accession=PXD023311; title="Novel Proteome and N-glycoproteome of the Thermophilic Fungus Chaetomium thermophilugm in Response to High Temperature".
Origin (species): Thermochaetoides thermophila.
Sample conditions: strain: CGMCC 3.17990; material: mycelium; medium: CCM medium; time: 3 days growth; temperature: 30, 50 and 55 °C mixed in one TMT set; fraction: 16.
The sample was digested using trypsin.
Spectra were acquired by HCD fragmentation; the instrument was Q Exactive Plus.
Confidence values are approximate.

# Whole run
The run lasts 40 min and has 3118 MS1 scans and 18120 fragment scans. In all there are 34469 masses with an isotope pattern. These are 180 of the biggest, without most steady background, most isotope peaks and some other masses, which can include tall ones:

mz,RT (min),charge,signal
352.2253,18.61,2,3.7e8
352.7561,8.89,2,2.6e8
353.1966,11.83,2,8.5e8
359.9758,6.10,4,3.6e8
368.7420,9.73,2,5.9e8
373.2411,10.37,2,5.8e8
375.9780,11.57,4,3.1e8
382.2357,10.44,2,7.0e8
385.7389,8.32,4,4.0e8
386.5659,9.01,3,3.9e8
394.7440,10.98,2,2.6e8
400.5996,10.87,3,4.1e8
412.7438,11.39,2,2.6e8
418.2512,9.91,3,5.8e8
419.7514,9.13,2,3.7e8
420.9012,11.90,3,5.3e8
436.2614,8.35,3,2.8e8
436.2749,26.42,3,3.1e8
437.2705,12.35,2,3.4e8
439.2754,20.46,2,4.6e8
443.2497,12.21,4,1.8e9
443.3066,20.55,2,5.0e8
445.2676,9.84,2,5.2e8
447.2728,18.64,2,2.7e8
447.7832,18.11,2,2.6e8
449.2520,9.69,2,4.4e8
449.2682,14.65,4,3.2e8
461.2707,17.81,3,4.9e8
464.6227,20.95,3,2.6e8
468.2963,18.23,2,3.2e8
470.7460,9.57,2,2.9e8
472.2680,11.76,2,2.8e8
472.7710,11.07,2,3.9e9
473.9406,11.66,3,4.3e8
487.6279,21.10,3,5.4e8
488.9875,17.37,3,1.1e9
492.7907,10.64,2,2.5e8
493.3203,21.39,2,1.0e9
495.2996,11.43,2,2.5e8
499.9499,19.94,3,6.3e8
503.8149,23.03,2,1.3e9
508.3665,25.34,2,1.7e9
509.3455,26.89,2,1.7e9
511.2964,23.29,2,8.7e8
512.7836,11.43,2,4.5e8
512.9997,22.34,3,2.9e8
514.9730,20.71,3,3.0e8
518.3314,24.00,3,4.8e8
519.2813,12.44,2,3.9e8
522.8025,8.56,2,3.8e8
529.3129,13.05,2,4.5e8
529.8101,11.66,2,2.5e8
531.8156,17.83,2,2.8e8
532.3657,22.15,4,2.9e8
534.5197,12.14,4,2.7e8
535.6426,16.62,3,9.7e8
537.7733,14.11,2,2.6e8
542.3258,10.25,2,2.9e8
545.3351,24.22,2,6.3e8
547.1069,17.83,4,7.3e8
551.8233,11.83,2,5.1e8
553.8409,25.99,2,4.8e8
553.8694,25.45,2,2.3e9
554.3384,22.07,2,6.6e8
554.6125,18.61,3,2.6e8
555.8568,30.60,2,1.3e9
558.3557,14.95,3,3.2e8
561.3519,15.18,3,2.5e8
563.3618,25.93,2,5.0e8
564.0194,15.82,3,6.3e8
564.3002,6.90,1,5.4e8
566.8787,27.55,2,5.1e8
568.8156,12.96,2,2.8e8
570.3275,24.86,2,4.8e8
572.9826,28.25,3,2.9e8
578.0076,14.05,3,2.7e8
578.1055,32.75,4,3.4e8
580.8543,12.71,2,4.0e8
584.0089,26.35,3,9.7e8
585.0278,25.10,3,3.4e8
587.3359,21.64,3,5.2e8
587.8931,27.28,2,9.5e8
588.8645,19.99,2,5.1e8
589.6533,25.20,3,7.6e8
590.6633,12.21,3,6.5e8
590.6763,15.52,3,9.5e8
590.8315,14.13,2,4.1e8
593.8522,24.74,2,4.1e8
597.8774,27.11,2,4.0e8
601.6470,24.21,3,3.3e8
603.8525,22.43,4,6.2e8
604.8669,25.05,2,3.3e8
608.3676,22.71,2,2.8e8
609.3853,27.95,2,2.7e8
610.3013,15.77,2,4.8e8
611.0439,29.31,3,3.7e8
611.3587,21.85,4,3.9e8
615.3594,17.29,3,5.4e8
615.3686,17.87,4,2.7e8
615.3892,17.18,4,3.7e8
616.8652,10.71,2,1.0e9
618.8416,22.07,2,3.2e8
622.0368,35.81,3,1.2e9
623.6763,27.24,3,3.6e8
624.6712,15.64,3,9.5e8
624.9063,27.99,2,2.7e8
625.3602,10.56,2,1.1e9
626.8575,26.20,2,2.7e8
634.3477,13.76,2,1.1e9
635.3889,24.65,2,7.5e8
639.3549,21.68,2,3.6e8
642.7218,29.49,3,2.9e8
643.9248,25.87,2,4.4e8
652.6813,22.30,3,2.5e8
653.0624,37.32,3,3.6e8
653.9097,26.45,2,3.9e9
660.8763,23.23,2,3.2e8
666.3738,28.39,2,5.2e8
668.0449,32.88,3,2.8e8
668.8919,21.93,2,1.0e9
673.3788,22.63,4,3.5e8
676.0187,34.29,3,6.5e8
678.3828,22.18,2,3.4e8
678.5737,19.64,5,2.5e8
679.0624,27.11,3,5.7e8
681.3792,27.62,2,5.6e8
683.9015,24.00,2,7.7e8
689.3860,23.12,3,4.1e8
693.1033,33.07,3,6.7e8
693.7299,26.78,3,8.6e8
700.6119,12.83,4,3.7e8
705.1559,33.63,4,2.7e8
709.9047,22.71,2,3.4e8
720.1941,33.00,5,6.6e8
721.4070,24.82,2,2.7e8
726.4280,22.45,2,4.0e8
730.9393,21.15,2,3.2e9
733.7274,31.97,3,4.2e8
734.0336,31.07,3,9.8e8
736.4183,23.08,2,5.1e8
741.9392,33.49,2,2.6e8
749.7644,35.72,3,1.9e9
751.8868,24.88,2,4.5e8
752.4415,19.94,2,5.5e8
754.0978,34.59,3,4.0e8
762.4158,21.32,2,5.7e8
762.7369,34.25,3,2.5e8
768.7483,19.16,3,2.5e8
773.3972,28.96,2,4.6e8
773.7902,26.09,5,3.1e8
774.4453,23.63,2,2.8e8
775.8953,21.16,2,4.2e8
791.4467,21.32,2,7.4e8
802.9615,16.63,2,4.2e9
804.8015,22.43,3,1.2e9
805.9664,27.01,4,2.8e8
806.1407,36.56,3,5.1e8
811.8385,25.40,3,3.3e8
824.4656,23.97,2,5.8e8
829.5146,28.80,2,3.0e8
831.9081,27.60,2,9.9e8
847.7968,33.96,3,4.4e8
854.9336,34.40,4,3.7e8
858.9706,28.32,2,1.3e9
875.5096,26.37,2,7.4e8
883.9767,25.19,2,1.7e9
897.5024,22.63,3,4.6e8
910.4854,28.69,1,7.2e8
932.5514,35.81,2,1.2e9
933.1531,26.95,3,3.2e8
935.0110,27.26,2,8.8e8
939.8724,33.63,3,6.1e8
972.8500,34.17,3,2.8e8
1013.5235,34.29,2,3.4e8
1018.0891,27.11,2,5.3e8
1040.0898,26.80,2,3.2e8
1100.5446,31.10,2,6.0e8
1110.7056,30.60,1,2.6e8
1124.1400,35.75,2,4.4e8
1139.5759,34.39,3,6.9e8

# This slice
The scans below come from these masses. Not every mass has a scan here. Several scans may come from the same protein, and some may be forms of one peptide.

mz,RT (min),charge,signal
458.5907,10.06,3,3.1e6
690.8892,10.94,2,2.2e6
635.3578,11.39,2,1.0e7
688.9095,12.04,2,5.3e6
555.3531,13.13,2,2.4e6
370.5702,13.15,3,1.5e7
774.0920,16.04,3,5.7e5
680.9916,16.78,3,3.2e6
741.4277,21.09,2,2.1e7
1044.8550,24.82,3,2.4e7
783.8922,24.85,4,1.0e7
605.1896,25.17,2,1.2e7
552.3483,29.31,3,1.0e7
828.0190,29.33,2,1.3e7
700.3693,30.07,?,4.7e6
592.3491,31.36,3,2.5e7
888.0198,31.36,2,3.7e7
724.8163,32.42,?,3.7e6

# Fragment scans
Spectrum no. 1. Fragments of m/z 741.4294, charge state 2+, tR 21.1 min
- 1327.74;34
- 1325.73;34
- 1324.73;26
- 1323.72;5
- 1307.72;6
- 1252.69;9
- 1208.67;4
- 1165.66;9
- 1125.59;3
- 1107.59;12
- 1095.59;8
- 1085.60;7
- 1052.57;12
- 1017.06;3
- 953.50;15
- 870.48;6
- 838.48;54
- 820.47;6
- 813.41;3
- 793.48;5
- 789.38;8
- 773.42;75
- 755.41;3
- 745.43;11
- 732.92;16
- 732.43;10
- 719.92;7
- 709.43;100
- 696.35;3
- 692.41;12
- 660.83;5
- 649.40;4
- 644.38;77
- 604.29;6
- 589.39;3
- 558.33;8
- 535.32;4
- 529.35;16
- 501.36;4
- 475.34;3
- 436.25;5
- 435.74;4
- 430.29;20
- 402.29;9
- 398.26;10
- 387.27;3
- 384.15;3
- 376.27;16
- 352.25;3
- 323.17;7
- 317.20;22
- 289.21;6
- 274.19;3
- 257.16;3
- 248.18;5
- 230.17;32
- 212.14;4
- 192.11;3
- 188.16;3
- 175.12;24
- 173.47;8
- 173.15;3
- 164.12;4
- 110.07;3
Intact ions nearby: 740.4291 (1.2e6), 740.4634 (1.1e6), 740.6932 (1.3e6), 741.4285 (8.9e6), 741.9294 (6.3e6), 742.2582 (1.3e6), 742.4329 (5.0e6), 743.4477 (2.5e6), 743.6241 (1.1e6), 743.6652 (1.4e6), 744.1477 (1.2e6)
Candidates, best first: no confident match

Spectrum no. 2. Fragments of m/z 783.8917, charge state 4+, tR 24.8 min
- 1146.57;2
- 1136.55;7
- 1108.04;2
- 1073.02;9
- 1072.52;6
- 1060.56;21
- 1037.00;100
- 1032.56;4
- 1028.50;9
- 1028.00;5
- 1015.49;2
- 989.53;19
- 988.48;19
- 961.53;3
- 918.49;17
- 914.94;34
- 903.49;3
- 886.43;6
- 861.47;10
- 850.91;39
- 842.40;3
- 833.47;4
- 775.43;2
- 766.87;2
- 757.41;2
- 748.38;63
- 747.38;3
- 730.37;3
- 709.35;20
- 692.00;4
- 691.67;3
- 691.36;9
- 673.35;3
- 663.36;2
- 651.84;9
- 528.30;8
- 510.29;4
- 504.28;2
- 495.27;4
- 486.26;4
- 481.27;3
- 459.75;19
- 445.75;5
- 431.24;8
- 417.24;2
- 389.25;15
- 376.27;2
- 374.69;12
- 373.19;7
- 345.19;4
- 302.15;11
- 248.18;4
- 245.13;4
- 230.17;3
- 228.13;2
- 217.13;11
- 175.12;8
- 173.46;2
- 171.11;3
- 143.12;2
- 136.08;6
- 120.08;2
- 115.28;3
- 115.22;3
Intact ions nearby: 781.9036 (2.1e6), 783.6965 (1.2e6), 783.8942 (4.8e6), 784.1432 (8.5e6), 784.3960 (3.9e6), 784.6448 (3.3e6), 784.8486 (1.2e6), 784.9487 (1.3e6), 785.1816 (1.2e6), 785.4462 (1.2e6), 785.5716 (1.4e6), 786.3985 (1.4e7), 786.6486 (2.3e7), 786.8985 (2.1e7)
Candidates, best first: {"[TMT6plex]-GPGSYGIGAAPFGAPADDRNEQSALDTIR": 0.99}
Protein: Uncharacterized protein (CTHT_0057550, G0SCK4, Chaetomium thermophilum)
Peak assignments: 1037.00 y19++ | 748.38 b6+ | 850.91 y15++ | 914.94 y17++ | 1060.56 b10+ | 709.35 y12++ | 988.48 y18++ | 989.53 b9+ | 918.49 b8+ | 389.25 y3+ | 217.13 internal PF-CO | 302.15 internal PFG | 861.47 b7+ | 1028.50 y19-NH3++ | 651.84 y11++ | 691.36 b5+ | 1073.02 y20++ isotope | 528.30 b4+ | 175.12 y1+ | 1136.55 y22++ | 373.19 internal APFG | 886.43 y16++ | 1072.52 y20++ | 136.08 imm Y | 1028.00 y19-H2O++ | 510.29 b4-H2O+ | 833.47 a7+ | 245.13 internal PF | 692.00 y19+++ isotope | 1032.56 a10+ | 730.37 b6-H2O+ | 961.53 a9+ | 230.17 tag ion | 673.35 b5-H2O+ | 903.49 y8+ | 842.40 y15-NH3++ | 171.11 internal GI | 691.67 y19+++ | 1108.04 y21++ | 775.43 y7+ | 766.87 y13++ | 504.28 y4+ | 120.08 imm F | 1146.57 y10+ | 143.12 internal GI-CO | 663.36 a5+ | 757.41 y7-H2O+ | 228.13 internal GIG

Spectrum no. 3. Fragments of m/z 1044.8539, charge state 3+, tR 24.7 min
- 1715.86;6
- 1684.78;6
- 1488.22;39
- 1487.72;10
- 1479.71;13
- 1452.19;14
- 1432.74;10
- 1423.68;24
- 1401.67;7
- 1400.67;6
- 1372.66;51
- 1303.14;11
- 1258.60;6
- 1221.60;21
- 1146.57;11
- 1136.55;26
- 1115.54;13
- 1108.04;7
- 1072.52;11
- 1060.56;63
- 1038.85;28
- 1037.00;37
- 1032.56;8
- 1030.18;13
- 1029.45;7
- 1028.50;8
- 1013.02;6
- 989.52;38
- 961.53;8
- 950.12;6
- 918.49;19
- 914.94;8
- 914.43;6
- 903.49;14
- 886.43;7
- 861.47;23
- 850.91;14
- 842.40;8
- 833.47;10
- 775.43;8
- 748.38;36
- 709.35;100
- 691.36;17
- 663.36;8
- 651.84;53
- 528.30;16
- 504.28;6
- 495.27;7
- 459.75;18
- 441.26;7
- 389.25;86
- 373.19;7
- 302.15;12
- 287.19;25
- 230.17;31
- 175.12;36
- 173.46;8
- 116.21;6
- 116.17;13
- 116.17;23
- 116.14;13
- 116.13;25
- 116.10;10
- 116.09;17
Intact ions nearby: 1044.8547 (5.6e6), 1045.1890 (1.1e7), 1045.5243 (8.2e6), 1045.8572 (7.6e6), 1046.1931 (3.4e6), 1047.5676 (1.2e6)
The same neutral mass as scan 2, in a different charge state and at about the same time. Recurring here: that scan's y12++, y15++, y16++, y17++, y19++, y20++, y21++ and y22++.
Candidates, best first: {"[TMT6plex]-GPGSYGIGAAPFGAPADDRNEQSALDTIR": 0.99}
Protein: Uncharacterized protein (CTHT_0057550, G0SCK4, Chaetomium thermophilum)
Peak assignments: 709.35 y12++ | 389.25 y3+ | 1060.56 b10+ | 651.84 y11++ | 1372.66 b26++ | 989.52 b9+ | 1037.00 y19++ | 748.38 b6+ | 175.12 y1+ | 230.17 tag ion | 1038.85 precursor-H2O+++ | 1136.55 y22++ | 287.19 b1+ | 1423.68 y28++ | 861.47 b7+ | 1221.60 y24++ | 918.49 b8+ | 691.36 b5+ | 528.30 b4+ | 903.49 y8+ | 850.91 y15++ | 1115.54 b21++ | 1479.71 b28++ | 302.15 internal PFG | 1303.14 y25++ | 1146.57 y10+ | 1072.52 y20++ | 1432.74 b14+ | 833.47 a7+ | 961.53 a9+ | 1028.50 y19-NH3++ | 914.94 y17++ | 663.36 a5+ | 842.40 y15-NH3++ | 1032.56 a10+ | 775.43 y7+ | 1401.67 y12-NH3+ isotope | 373.19 internal APFG | 1108.04 y21++ | 886.43 y16++ | 441.26 b3+ | 504.28 y4+ | 1715.86 b17+ | 1400.67 y12-NH3+ | 1258.60 b24++

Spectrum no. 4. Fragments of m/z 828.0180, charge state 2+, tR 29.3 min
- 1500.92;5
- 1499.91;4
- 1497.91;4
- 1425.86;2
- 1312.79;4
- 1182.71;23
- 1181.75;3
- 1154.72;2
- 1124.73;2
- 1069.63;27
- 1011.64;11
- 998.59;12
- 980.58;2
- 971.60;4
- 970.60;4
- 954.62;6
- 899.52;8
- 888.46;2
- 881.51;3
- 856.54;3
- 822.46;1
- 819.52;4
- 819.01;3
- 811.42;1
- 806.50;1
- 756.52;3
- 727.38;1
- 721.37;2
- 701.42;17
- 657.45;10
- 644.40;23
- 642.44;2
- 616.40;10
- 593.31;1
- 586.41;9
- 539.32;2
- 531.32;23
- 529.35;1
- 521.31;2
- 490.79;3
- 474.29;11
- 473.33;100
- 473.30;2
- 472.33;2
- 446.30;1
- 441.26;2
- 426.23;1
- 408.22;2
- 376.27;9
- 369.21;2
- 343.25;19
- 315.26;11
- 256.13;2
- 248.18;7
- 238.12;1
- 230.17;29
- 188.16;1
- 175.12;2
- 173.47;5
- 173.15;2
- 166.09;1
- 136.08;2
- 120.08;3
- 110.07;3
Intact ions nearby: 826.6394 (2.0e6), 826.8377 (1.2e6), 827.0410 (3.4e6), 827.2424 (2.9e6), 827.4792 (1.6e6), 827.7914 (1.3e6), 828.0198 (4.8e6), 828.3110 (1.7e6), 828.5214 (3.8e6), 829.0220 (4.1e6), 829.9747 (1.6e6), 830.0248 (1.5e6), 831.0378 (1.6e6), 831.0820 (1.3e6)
Candidates, best first: {"[TMT6plex]-IMGIGPTVAIPK[TMT6plex]": 0.99}
Protein: 3-ketoacyl-CoA thiolase-like protein (CTHT_0064710, G0SG18, Chaetomium thermophilum)
Peak assignments: 473.33 y2+ | 230.17 tag ion | 1069.63 b9+ | 644.40 b4+ | 531.32 b3+ | 1182.71 b10+ | 343.25 b1+ | 701.42 b5+ | 998.59 b8+ | 474.29 b2+ | 1011.64 y8+ | 315.26 a1+ | 616.40 a4+ | 657.45 y4+ | 586.41 y3+ | 376.27 y1+ | 899.52 b7+ | 954.62 y7+ | 971.60 a8+ isotope | 819.52 precursor-H2O++ isotope | 1312.79 y11+ | 970.60 a8+ | 1181.75 y10+ | 819.01 precursor-H2O++ | 756.52 y5+ | 881.51 b7-H2O+ | 1154.72 a10+ | 369.21 internal IGPT | 1124.73 y9+ | 980.58 b8-H2O+ | 256.13 internal GPT | 238.12 internal GPT-H2O | 446.30 a2+

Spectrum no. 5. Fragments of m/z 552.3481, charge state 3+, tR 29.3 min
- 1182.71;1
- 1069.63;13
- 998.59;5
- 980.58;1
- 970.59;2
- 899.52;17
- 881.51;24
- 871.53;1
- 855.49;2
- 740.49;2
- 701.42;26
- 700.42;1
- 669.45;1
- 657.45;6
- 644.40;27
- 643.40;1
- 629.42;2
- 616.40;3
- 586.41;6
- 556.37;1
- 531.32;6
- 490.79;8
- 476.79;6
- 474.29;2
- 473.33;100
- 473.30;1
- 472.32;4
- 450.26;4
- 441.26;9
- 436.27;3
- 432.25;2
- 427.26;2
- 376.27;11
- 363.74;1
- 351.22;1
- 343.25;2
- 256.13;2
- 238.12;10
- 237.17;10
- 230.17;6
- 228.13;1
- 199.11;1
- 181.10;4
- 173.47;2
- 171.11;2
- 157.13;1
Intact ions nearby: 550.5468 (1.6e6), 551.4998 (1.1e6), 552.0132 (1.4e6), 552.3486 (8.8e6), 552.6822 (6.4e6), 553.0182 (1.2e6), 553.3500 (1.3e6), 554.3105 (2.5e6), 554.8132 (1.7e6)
The same neutral mass as scan 4, at another charge and at about the same time. Shared peaks include that scan's b7+, b8+, b9+, b10+, y1+, y2+, y3+ and y4+.
Candidates, best first: {"[TMT6plex]-IMGIGPTVAIPK[TMT6plex]": 0.99}
Protein: 3-ketoacyl-CoA thiolase-like protein (CTHT_0064710, G0SG18, Chaetomium thermophilum)
Peak assignments: 473.33 y2+ | 644.40 b4+ | 701.42 b5+ | 881.51 b7-H2O+ | 899.52 b7+ | 1069.63 b9+ | 376.27 y1+ | 238.12 internal GPT-H2O | 237.17 y2++ | 657.45 y4+ | 531.32 b3+ | 586.41 y3+ | 230.17 tag ion | 998.59 b8+ | 181.10 internal PT-H2O | 616.40 a4+ | 256.13 internal GPT | 171.11 internal GI | 343.25 b1+ | 474.29 b2+ | 970.59 a8+ | 871.53 a7+ | 228.13 internal GIG | 980.58 b8-H2O+ | 199.11 internal PT | 1182.71 b10+

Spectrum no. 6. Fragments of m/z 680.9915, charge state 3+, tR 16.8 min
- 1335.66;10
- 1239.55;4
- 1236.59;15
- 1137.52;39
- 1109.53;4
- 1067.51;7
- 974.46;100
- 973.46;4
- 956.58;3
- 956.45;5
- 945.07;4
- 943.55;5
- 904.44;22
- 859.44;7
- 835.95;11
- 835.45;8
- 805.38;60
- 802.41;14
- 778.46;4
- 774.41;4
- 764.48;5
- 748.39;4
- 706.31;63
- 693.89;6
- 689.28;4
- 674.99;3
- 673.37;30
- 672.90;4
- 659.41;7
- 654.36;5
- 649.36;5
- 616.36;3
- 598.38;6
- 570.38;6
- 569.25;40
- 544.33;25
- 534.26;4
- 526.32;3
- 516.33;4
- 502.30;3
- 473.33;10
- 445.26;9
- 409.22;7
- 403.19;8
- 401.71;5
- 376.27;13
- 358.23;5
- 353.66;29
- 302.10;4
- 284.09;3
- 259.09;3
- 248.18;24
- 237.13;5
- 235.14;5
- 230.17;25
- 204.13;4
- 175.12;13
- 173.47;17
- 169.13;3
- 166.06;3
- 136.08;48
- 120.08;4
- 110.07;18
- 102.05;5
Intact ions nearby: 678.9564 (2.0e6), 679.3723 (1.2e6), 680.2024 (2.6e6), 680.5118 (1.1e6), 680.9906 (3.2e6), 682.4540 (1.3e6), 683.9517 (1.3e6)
Candidates, best first: {"[TMT6plex]-QSVEEGDYVVHC[Carbamidomethyl]YAR": 0.99}
Protein: Synaptobrevin homolog YKT6 (CTHT_0026260, G0S6C4, Chaetomium thermophilum)
Peak assignments: 974.46 b7+ | 706.31 y5+ | 805.38 y6+ | 136.08 imm Y | 569.25 y4+ | 1137.52 b8+ | 673.37 b4+ | 353.66 y5++ | 544.33 b3+ | 230.17 tag ion | 904.44 y7+ | 110.07 imm H | 1236.59 b9+ | 802.41 b5+ | 175.12 y1+ | 1335.66 b10+ | 445.26 b2+ | 403.19 y6++ | 859.44 b6+ | 1067.51 y8+ | 409.22 y3+ | 358.23 b1+ | 102.05 imm E | 237.13 internal VH | 956.45 b7-H2O+ | 1109.53 a8+ | 516.33 a3+ | 302.10 internal EGD | 689.28 y5-NH3+ | 774.41 a5+ | 534.26 y8++ | 1239.55 y10+ | 526.32 b3-H2O+ | 259.09 internal EE | 674.99 precursor-H2O+++ | 284.09 internal EGD-H2O

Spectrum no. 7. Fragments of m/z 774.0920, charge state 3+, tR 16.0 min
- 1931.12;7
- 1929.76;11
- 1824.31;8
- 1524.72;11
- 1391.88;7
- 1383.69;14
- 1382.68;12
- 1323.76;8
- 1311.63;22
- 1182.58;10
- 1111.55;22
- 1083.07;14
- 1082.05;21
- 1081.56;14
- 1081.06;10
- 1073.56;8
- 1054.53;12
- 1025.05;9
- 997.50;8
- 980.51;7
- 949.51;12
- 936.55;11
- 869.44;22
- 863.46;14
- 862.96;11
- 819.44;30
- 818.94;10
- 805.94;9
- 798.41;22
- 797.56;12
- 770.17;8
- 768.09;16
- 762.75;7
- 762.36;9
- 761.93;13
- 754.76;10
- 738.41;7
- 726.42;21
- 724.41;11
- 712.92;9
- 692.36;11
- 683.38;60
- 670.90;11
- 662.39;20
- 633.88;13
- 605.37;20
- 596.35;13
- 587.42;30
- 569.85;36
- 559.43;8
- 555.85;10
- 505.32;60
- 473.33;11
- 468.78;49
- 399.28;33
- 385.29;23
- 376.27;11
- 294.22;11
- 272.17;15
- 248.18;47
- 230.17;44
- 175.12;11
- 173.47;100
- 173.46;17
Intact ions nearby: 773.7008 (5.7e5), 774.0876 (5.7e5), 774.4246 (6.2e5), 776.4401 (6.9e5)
Candidates, best first: {"[TMT6plex]-K[TMT6plex]PLPDEAGGQADSPLNPR": 0.99}
Protein: Putative fork head protein (CTHT_0027300, G0S6Y3, Chaetomium thermophilum)
Peak assignments: 505.32 b5++ | 683.38 y6+ | 230.17 tag ion | 569.85 b6++ | 399.28 b3++ | 819.44 b12++ | 587.42 b1+ | 1111.55 y11+ | 798.41 y7+ | 869.44 y8+ | 1311.63 y13+ | 726.42 b10++ | 662.39 b9++ | 605.37 b7++ | 768.09 precursor-H2O+++ | 272.17 y2+ | 863.46 b13++ isotope | 596.35 y5+ | 633.88 b8++ | 761.93 b11++ | 797.56 b3+ | 1054.53 y10+ | 862.96 b13++ | 175.12 y1+ | 294.22 b1++ | 1182.58 y12+ | 1025.05 b16++ | 762.36 y15++ | 559.43 a1+ | 997.50 y9+ | 1323.76 b9+

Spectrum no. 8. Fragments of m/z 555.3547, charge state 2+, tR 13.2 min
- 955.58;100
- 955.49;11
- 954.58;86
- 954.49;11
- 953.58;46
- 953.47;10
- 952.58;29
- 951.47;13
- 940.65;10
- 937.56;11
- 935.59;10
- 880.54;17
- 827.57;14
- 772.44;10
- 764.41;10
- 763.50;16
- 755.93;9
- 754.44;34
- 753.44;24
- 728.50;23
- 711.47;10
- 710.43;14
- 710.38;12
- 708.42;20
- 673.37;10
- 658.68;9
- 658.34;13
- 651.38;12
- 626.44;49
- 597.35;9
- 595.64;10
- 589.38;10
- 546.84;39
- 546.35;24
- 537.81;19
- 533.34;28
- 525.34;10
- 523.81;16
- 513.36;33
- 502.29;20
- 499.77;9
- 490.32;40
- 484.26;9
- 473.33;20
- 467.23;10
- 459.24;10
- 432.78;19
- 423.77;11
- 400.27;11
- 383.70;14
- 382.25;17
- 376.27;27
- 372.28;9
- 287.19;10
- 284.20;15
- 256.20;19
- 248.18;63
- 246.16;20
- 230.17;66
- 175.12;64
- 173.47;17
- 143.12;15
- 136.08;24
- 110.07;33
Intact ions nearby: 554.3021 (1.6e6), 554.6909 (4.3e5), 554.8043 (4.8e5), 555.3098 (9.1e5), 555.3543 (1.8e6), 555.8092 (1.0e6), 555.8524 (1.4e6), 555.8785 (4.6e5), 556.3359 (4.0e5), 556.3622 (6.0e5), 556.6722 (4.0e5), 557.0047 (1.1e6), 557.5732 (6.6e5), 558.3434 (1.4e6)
Candidates, best first: {"[TMT6plex]-GILIHTAR": 0.99}
Protein: Monooxygenase-like protein (CTHT_0060950, G0SF64, Chaetomium thermophilum)
Peak assignments: 230.17 tag ion | 175.12 y1+ | 626.44 b4+ | 546.84 precursor-NH3++ | 110.07 imm H | 513.36 b3+ | 546.35 precursor-H2O++ | 246.16 y2+ | 432.78 b6++ | 382.25 b5++ | 763.50 b5+ | 710.43 y6+ | 400.27 b2+ | 423.77 b6-H2O++ | 935.59 b7+ | 467.23 y4-NH3+ | 287.19 b1+ | 372.28 a2+ | 484.26 y4+ | 597.35 y5+

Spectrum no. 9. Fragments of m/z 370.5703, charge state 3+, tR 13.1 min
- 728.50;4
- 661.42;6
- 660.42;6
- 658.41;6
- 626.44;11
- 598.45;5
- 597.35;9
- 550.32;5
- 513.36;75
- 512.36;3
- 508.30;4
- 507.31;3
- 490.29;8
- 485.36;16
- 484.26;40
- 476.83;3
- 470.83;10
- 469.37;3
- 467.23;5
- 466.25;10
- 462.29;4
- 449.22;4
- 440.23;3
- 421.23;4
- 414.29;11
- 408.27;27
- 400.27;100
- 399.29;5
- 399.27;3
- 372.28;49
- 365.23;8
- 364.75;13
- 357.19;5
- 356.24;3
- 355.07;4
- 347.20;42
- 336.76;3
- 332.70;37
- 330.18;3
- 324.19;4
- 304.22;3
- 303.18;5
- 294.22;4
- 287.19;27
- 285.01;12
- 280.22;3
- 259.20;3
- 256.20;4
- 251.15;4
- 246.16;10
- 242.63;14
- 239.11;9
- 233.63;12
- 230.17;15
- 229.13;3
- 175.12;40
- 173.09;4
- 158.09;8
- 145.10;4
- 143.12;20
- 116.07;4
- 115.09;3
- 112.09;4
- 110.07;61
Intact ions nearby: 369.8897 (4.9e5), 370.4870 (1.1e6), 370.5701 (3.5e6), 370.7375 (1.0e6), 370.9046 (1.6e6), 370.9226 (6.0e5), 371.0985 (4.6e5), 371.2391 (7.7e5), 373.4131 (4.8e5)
Same neutral mass as scan 8, at another charge and at about the same time. Shared peaks include scan 8's b1+, b2+, b3+, b4+, y1+, y2+, y4+ and y5+.
Candidates, best first: {"[TMT6plex]-GILIHTAR": 0.99}
Protein: Monooxygenase-like protein (CTHT_0060950, G0SF64, Chaetomium thermophilum)
Peak assignments: 400.27 b2+ | 513.36 b3+ | 110.07 imm H | 372.28 a2+ | 347.20 y3+ | 175.12 y1+ | 484.26 y4+ | 287.19 b1+ | 485.36 a3+ | 230.17 tag ion | 242.63 y4++ | 233.63 y4-H2O++ | 626.44 b4+ | 466.25 y4-H2O+ | 246.16 y2+ | 239.11 internal HT | 597.35 y5+ | 158.09 y1-NH3+ | 598.45 a4+ | 467.23 y4-NH3+ | 251.15 internal IH | 173.09 internal TA | 145.10 internal TA-CO | 112.09 imm R-NH3 | 229.13 y2-NH3+ | 330.18 y3-NH3+ | 259.20 a1+

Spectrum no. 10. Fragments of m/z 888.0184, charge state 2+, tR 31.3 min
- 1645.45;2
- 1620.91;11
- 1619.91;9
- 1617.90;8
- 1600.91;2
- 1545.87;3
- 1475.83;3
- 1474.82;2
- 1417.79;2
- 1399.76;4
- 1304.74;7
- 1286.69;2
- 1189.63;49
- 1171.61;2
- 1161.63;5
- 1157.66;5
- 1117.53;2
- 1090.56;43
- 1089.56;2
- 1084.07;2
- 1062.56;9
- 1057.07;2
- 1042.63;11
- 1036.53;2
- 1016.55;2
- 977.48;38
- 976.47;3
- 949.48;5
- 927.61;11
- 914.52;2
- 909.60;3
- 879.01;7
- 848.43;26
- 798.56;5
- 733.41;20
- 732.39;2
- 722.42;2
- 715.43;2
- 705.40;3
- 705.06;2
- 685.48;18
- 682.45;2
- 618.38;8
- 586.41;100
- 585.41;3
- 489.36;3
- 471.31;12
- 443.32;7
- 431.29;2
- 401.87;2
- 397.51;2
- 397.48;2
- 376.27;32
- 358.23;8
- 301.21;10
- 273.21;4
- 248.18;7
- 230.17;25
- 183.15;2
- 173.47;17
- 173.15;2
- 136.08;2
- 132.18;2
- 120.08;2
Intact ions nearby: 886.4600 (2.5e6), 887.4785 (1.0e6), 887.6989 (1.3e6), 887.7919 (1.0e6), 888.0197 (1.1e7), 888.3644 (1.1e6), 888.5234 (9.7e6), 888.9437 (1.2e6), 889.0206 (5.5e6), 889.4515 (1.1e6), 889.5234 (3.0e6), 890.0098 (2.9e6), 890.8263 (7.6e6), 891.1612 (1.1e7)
Candidates, best first: {"[TMT6plex]-AGLFDDEIVPIK[TMT6plex]": 0.99}
Protein: 3-ketoacyl-CoA thiolase-like protein (CTHT_0064710, G0SG18, Chaetomium thermophilum)
Peak assignments: 586.41 y3+ | 1189.63 b9+ | 1090.56 b8+ | 977.48 b7+ | 376.27 y1+ | 848.43 b6+ | 230.17 tag ion | 733.41 b5+ | 685.48 y4+ | 471.31 b3+ | 927.61 y6+ | 1042.63 y7+ | 301.21 b1+ | 1062.56 a8+ | 358.23 b2+ | 618.38 b4+ | 443.32 a3+ | 879.01 precursor-H2O++ | 1304.74 y9+ | 798.56 y5+ | 1161.63 a9+ | 1157.66 y8+ | 949.48 a7+ | 273.21 a1+ | 1399.76 b11+ | 489.36 y2+ | 1475.83 y11+ isotope | 909.60 y6-H2O+ | 120.08 imm F | 1474.82 y11+ | 1171.61 b9-H2O+

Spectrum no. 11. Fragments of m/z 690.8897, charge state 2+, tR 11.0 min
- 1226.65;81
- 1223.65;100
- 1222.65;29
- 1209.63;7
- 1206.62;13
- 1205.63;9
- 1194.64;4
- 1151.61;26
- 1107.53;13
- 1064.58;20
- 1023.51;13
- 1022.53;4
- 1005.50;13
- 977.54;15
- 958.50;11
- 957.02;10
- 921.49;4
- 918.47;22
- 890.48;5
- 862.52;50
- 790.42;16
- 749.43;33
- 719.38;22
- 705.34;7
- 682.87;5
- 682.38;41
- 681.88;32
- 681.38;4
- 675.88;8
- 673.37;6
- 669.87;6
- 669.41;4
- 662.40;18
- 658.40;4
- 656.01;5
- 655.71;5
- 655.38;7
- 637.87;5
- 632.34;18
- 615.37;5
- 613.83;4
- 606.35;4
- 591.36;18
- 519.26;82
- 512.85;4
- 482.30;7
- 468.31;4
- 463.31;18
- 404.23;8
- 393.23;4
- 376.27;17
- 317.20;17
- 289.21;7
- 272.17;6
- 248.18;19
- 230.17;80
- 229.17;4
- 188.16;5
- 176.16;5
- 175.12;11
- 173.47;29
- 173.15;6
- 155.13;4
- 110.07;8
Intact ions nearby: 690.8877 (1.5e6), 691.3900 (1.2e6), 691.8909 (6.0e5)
Candidates, best first: {"[TMT6plex]-SSDLSAQSK[TMT6plex]": 0.99}
Protein: Synaptobrevin homolog YKT6 (CTHT_0026260, G0S6C4, Chaetomium thermophilum)
Peak assignments: 519.26 b3+ | 230.17 tag ion | 862.52 y6+ | 682.38 precursor-NH3++ | 749.43 y5+ | 681.88 precursor-H2O++ | 918.47 b7+ | 719.38 b5+ | 1064.58 y8+ | 463.31 y2+ | 591.36 y3+ | 632.34 b4+ | 662.40 y4+ | 376.27 y1+ | 317.20 b1+ | 790.42 b6+ | 977.54 y7+ | 1005.50 b8+ | 404.23 b2+ | 289.21 a1+ | 890.48 a7+

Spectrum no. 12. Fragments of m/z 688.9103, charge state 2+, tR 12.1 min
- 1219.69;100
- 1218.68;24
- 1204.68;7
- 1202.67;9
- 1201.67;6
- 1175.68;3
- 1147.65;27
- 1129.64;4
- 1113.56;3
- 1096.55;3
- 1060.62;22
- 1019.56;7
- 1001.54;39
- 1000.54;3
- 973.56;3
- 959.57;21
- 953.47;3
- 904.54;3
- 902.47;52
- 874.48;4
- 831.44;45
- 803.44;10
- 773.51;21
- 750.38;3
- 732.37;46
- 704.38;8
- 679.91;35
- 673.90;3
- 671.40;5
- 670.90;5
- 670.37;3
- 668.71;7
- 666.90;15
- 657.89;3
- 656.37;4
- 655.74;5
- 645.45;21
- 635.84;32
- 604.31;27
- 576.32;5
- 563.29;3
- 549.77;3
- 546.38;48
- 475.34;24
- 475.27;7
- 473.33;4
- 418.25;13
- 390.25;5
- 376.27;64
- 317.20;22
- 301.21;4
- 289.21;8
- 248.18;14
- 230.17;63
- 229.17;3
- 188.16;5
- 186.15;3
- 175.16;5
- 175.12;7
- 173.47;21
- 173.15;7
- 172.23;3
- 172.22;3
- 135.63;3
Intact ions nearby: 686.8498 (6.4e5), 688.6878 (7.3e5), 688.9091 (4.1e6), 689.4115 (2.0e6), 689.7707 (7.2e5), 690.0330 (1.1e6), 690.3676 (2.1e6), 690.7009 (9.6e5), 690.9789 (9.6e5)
Candidates, best first: {"[TMT6plex]-STGEQVAVK[TMT6plex]": 0.99}
Protein: ABC1 atypical kinase-like domain-containing protein (CTHT_0067700, G0SGV4, Chaetomium thermophilum)
Peak assignments: 376.27 y1+ | 230.17 tag ion | 902.47 b7+ | 546.38 y3+ | 732.37 b5+ | 831.44 b6+ | 1001.54 b8+ | 679.91 precursor-H2O++ | 604.31 b4+ | 475.34 y2+ | 317.20 b1+ | 1060.62 y8+ | 773.51 y5+ | 645.45 y4+ | 959.57 y7+ | 418.25 b2+ | 803.44 a6+ | 704.38 a5+ | 289.21 a1+ | 475.27 b3+ | 390.25 a2+ | 576.32 a4+ | 874.48 a7+

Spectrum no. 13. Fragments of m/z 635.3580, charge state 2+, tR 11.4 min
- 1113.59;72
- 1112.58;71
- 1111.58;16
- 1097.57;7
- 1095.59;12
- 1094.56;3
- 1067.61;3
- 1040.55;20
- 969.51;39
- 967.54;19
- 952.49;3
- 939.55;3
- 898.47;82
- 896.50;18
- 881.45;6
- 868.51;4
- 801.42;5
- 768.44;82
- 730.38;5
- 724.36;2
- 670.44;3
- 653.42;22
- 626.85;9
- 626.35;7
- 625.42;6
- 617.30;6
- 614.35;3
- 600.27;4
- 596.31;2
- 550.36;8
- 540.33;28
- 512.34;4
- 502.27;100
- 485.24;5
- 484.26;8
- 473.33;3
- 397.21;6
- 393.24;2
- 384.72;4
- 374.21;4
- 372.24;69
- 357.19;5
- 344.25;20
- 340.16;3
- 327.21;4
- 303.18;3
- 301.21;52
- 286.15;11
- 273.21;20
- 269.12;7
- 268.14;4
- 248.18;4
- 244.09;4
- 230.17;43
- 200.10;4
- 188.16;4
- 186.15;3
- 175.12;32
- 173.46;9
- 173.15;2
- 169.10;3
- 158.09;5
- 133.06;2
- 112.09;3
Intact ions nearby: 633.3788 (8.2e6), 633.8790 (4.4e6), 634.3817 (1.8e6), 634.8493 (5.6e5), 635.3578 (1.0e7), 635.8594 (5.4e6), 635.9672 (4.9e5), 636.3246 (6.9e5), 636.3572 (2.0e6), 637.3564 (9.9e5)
Candidates, best first: {"[TMT6plex]-AAPALDQAQR": 0.99}
Protein: ABC1 atypical kinase-like domain-containing protein (CTHT_0067700, G0SGV4, Chaetomium thermophilum)
Peak assignments: 502.27 y4+ | 768.44 b6+ | 898.47 y8+ | 372.24 b2+ | 301.21 b1+ | 230.17 tag ion | 969.51 y9+ | 175.12 y1+ | 540.33 b4+ | 653.42 b5+ | 273.21 a1+ | 344.25 a2+ | 967.54 b8+ | 896.50 b7+ | 286.15 y2-NH3+ | 626.85 precursor-H2O++ isotope | 484.26 y4-H2O+ | 626.35 precursor-H2O++ | 617.30 y5+ | 397.21 internal PALD | 881.45 y8-NH3+ | 625.42 a5+ | 730.38 y6+ | 485.24 y4-NH3+ | 801.42 y7+ | 158.09 y1-NH3+ | 357.19 y3-NH3+ | 200.10 internal QA | 244.09 internal DQ | 374.21 y3+ | 512.34 a4+ | 600.27 y5-NH3+ | 868.51 a7+ | 112.09 imm R-NH3 | 303.18 y2+ | 169.10 internal AP | 596.31 internal PALDQA

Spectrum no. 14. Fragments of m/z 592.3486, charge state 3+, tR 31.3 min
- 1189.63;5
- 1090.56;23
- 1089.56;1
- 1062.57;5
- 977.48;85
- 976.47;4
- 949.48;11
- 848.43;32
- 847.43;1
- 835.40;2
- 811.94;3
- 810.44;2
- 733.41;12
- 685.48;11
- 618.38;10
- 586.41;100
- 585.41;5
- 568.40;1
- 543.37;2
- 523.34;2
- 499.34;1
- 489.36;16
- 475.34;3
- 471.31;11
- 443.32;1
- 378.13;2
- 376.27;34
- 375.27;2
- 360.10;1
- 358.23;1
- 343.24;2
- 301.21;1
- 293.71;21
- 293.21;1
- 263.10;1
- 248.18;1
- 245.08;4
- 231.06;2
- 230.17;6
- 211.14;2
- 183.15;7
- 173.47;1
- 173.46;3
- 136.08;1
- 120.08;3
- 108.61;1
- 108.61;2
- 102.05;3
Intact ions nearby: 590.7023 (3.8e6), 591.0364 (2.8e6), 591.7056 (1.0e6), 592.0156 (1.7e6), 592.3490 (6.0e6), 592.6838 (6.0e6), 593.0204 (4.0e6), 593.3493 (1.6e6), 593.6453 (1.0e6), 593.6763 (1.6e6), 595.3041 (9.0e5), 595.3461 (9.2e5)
Same neutral mass as scan 10, at another charge and at about the same time. The peaks in common include that scan's b6+, b7+, b8+, b9+, y1+, y2+, y3+ and y4+.
Candidates, best first: {"[TMT6plex]-AGLFDDEIVPIK[TMT6plex]": 0.99}
Protein: 3-ketoacyl-CoA thiolase-like protein (CTHT_0064710, G0SG18, Chaetomium thermophilum)
Peak assignments: 586.41 y3+ | 977.48 b7+ | 376.27 y1+ | 848.43 b6+ | 1090.56 b8+ | 293.71 y3++ | 489.36 y2+ | 733.41 b5+ | 685.48 y4+ | 471.31 b3+ | 949.48 a7+ | 618.38 b4+ | 183.15 internal PI-CO | 230.17 tag ion | 1062.57 a8+ | 1189.63 b9+ | 245.08 internal DE | 120.08 imm F | 102.05 imm E | 211.14 internal PI | 378.13 internal FDD | 231.06 internal DD | 343.24 y4++ | 301.21 b1+ | 263.10 internal FD | 358.23 b2+ | 443.32 a3+ | 360.10 internal DDE | 568.40 y3-H2O+

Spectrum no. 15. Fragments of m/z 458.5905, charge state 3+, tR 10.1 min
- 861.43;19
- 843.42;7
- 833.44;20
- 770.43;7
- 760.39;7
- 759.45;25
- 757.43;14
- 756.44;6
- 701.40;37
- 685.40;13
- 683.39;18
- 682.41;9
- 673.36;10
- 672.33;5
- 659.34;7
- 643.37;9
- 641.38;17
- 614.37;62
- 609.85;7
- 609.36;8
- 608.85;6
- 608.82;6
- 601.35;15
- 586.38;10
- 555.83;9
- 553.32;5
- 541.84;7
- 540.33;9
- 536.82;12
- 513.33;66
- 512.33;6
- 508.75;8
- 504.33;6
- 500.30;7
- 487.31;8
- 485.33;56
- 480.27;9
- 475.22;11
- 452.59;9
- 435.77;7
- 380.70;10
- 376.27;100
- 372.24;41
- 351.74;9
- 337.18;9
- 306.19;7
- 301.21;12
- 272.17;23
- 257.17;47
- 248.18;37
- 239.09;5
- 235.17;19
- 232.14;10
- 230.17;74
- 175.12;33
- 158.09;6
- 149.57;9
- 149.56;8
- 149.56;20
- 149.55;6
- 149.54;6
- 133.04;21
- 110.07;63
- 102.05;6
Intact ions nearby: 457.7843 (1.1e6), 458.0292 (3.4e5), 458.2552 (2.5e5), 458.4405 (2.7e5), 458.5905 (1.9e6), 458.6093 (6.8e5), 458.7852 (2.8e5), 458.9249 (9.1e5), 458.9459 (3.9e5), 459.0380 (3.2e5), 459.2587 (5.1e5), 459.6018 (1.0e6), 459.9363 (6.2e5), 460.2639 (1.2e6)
Candidates, best first: {"[TMT6plex]-AALESC[Carbamidomethyl]HK[TMT6plex]": 0.99}
Protein: S-(hydroxymethyl)glutathione dehydrogenase (CTHT_0052630, G0SDQ6, Chaetomium thermophilum)
Peak assignments: 376.27 y1+ | 230.17 tag ion | 513.33 y2+ | 110.07 imm H | 614.37 b4+ | 485.33 b3+ | 257.17 y2++ | 372.24 b2+ | 701.40 b5+ | 133.04 imm C(cam) | 833.44 a6+ | 861.43 b6+ | 683.39 b5-H2O+ | 301.21 b1+ | 380.70 y4++ | 586.38 a4+ | 337.18 y3++ | 452.59 precursor-H2O+++ | 843.42 b6-H2O+ | 102.05 imm E

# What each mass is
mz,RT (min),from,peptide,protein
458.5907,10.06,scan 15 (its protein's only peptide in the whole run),[TMT6plex]-AALESC[Carbamidomethyl]HK[TMT6plex],S-(hydroxymethyl)glutathione dehydrogenase (G0SDQ6) (rests on one peptide)
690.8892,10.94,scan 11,[TMT6plex]-SSDLSAQSK[TMT6plex],Synaptobrevin homolog YKT6 (G0S6C4)
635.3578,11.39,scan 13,[TMT6plex]-AAPALDQAQR,ABC1 atypical kinase-like domain-containing protein (G0SGV4)
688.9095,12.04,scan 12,[TMT6plex]-STGEQVAVK[TMT6plex],ABC1 atypical kinase-like domain-containing protein (G0SGV4)
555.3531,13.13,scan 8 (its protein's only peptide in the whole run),[TMT6plex]-GILIHTAR,Monooxygenase-like protein (G0SF64) (rests on one peptide)
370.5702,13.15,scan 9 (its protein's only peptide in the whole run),[TMT6plex]-GILIHTAR,Monooxygenase-like protein (G0SF64) (rests on one peptide)
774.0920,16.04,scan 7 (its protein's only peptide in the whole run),[TMT6plex]-K[TMT6plex]PLPDEAGGQADSPLNPR,Putative fork head protein (G0S6Y3) (rests on one peptide)
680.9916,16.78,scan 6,[TMT6plex]-QSVEEGDYVVHC[Carbamidomethyl]YAR,Synaptobrevin homolog YKT6 (G0S6C4)
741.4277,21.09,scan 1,unassigned,-
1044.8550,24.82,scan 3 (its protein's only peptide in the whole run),[TMT6plex]-GPGSYGIGAAPFGAPADDRNEQSALDTIR,Uncharacterized protein (G0SCK4) (rests on one peptide)
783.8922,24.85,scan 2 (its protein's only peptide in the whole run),[TMT6plex]-GPGSYGIGAAPFGAPADDRNEQSALDTIR,Uncharacterized protein (G0SCK4) (rests on one peptide)
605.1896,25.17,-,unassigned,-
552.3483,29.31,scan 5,[TMT6plex]-IMGIGPTVAIPK[TMT6plex],3-ketoacyl-CoA thiolase-like protein (G0SG18)
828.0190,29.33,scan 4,[TMT6plex]-IMGIGPTVAIPK[TMT6plex],3-ketoacyl-CoA thiolase-like protein (G0SG18)
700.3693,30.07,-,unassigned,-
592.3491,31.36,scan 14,[TMT6plex]-AGLFDDEIVPIK[TMT6plex],3-ketoacyl-CoA thiolase-like protein (G0SG18)
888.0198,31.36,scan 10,[TMT6plex]-AGLFDDEIVPIK[TMT6plex],3-ketoacyl-CoA thiolase-like protein (G0SG18)
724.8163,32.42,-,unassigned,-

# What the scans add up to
- Scans 4, 5, 10 and 14: 2 peptides of 3-ketoacyl-CoA thiolase-like protein (CTHT_0064710, G0SG18, Chaetomium thermophilum). These scans cover residues 208-219 and 309-320 of its 415 residues.
- Scans 6 and 11: 2 peptides of Synaptobrevin homolog YKT6 (CTHT_0026260, G0S6C4, Chaetomium thermophilum). These scans cover residues 57-71 and 174-182 of its 198 residues.
- Scans 12 and 13: 2 peptides of ABC1 atypical kinase-like domain-containing protein (CTHT_0067700, G0SGV4, Chaetomium thermophilum). These scans cover residues 528-536 and 634-643 of its 827 residues.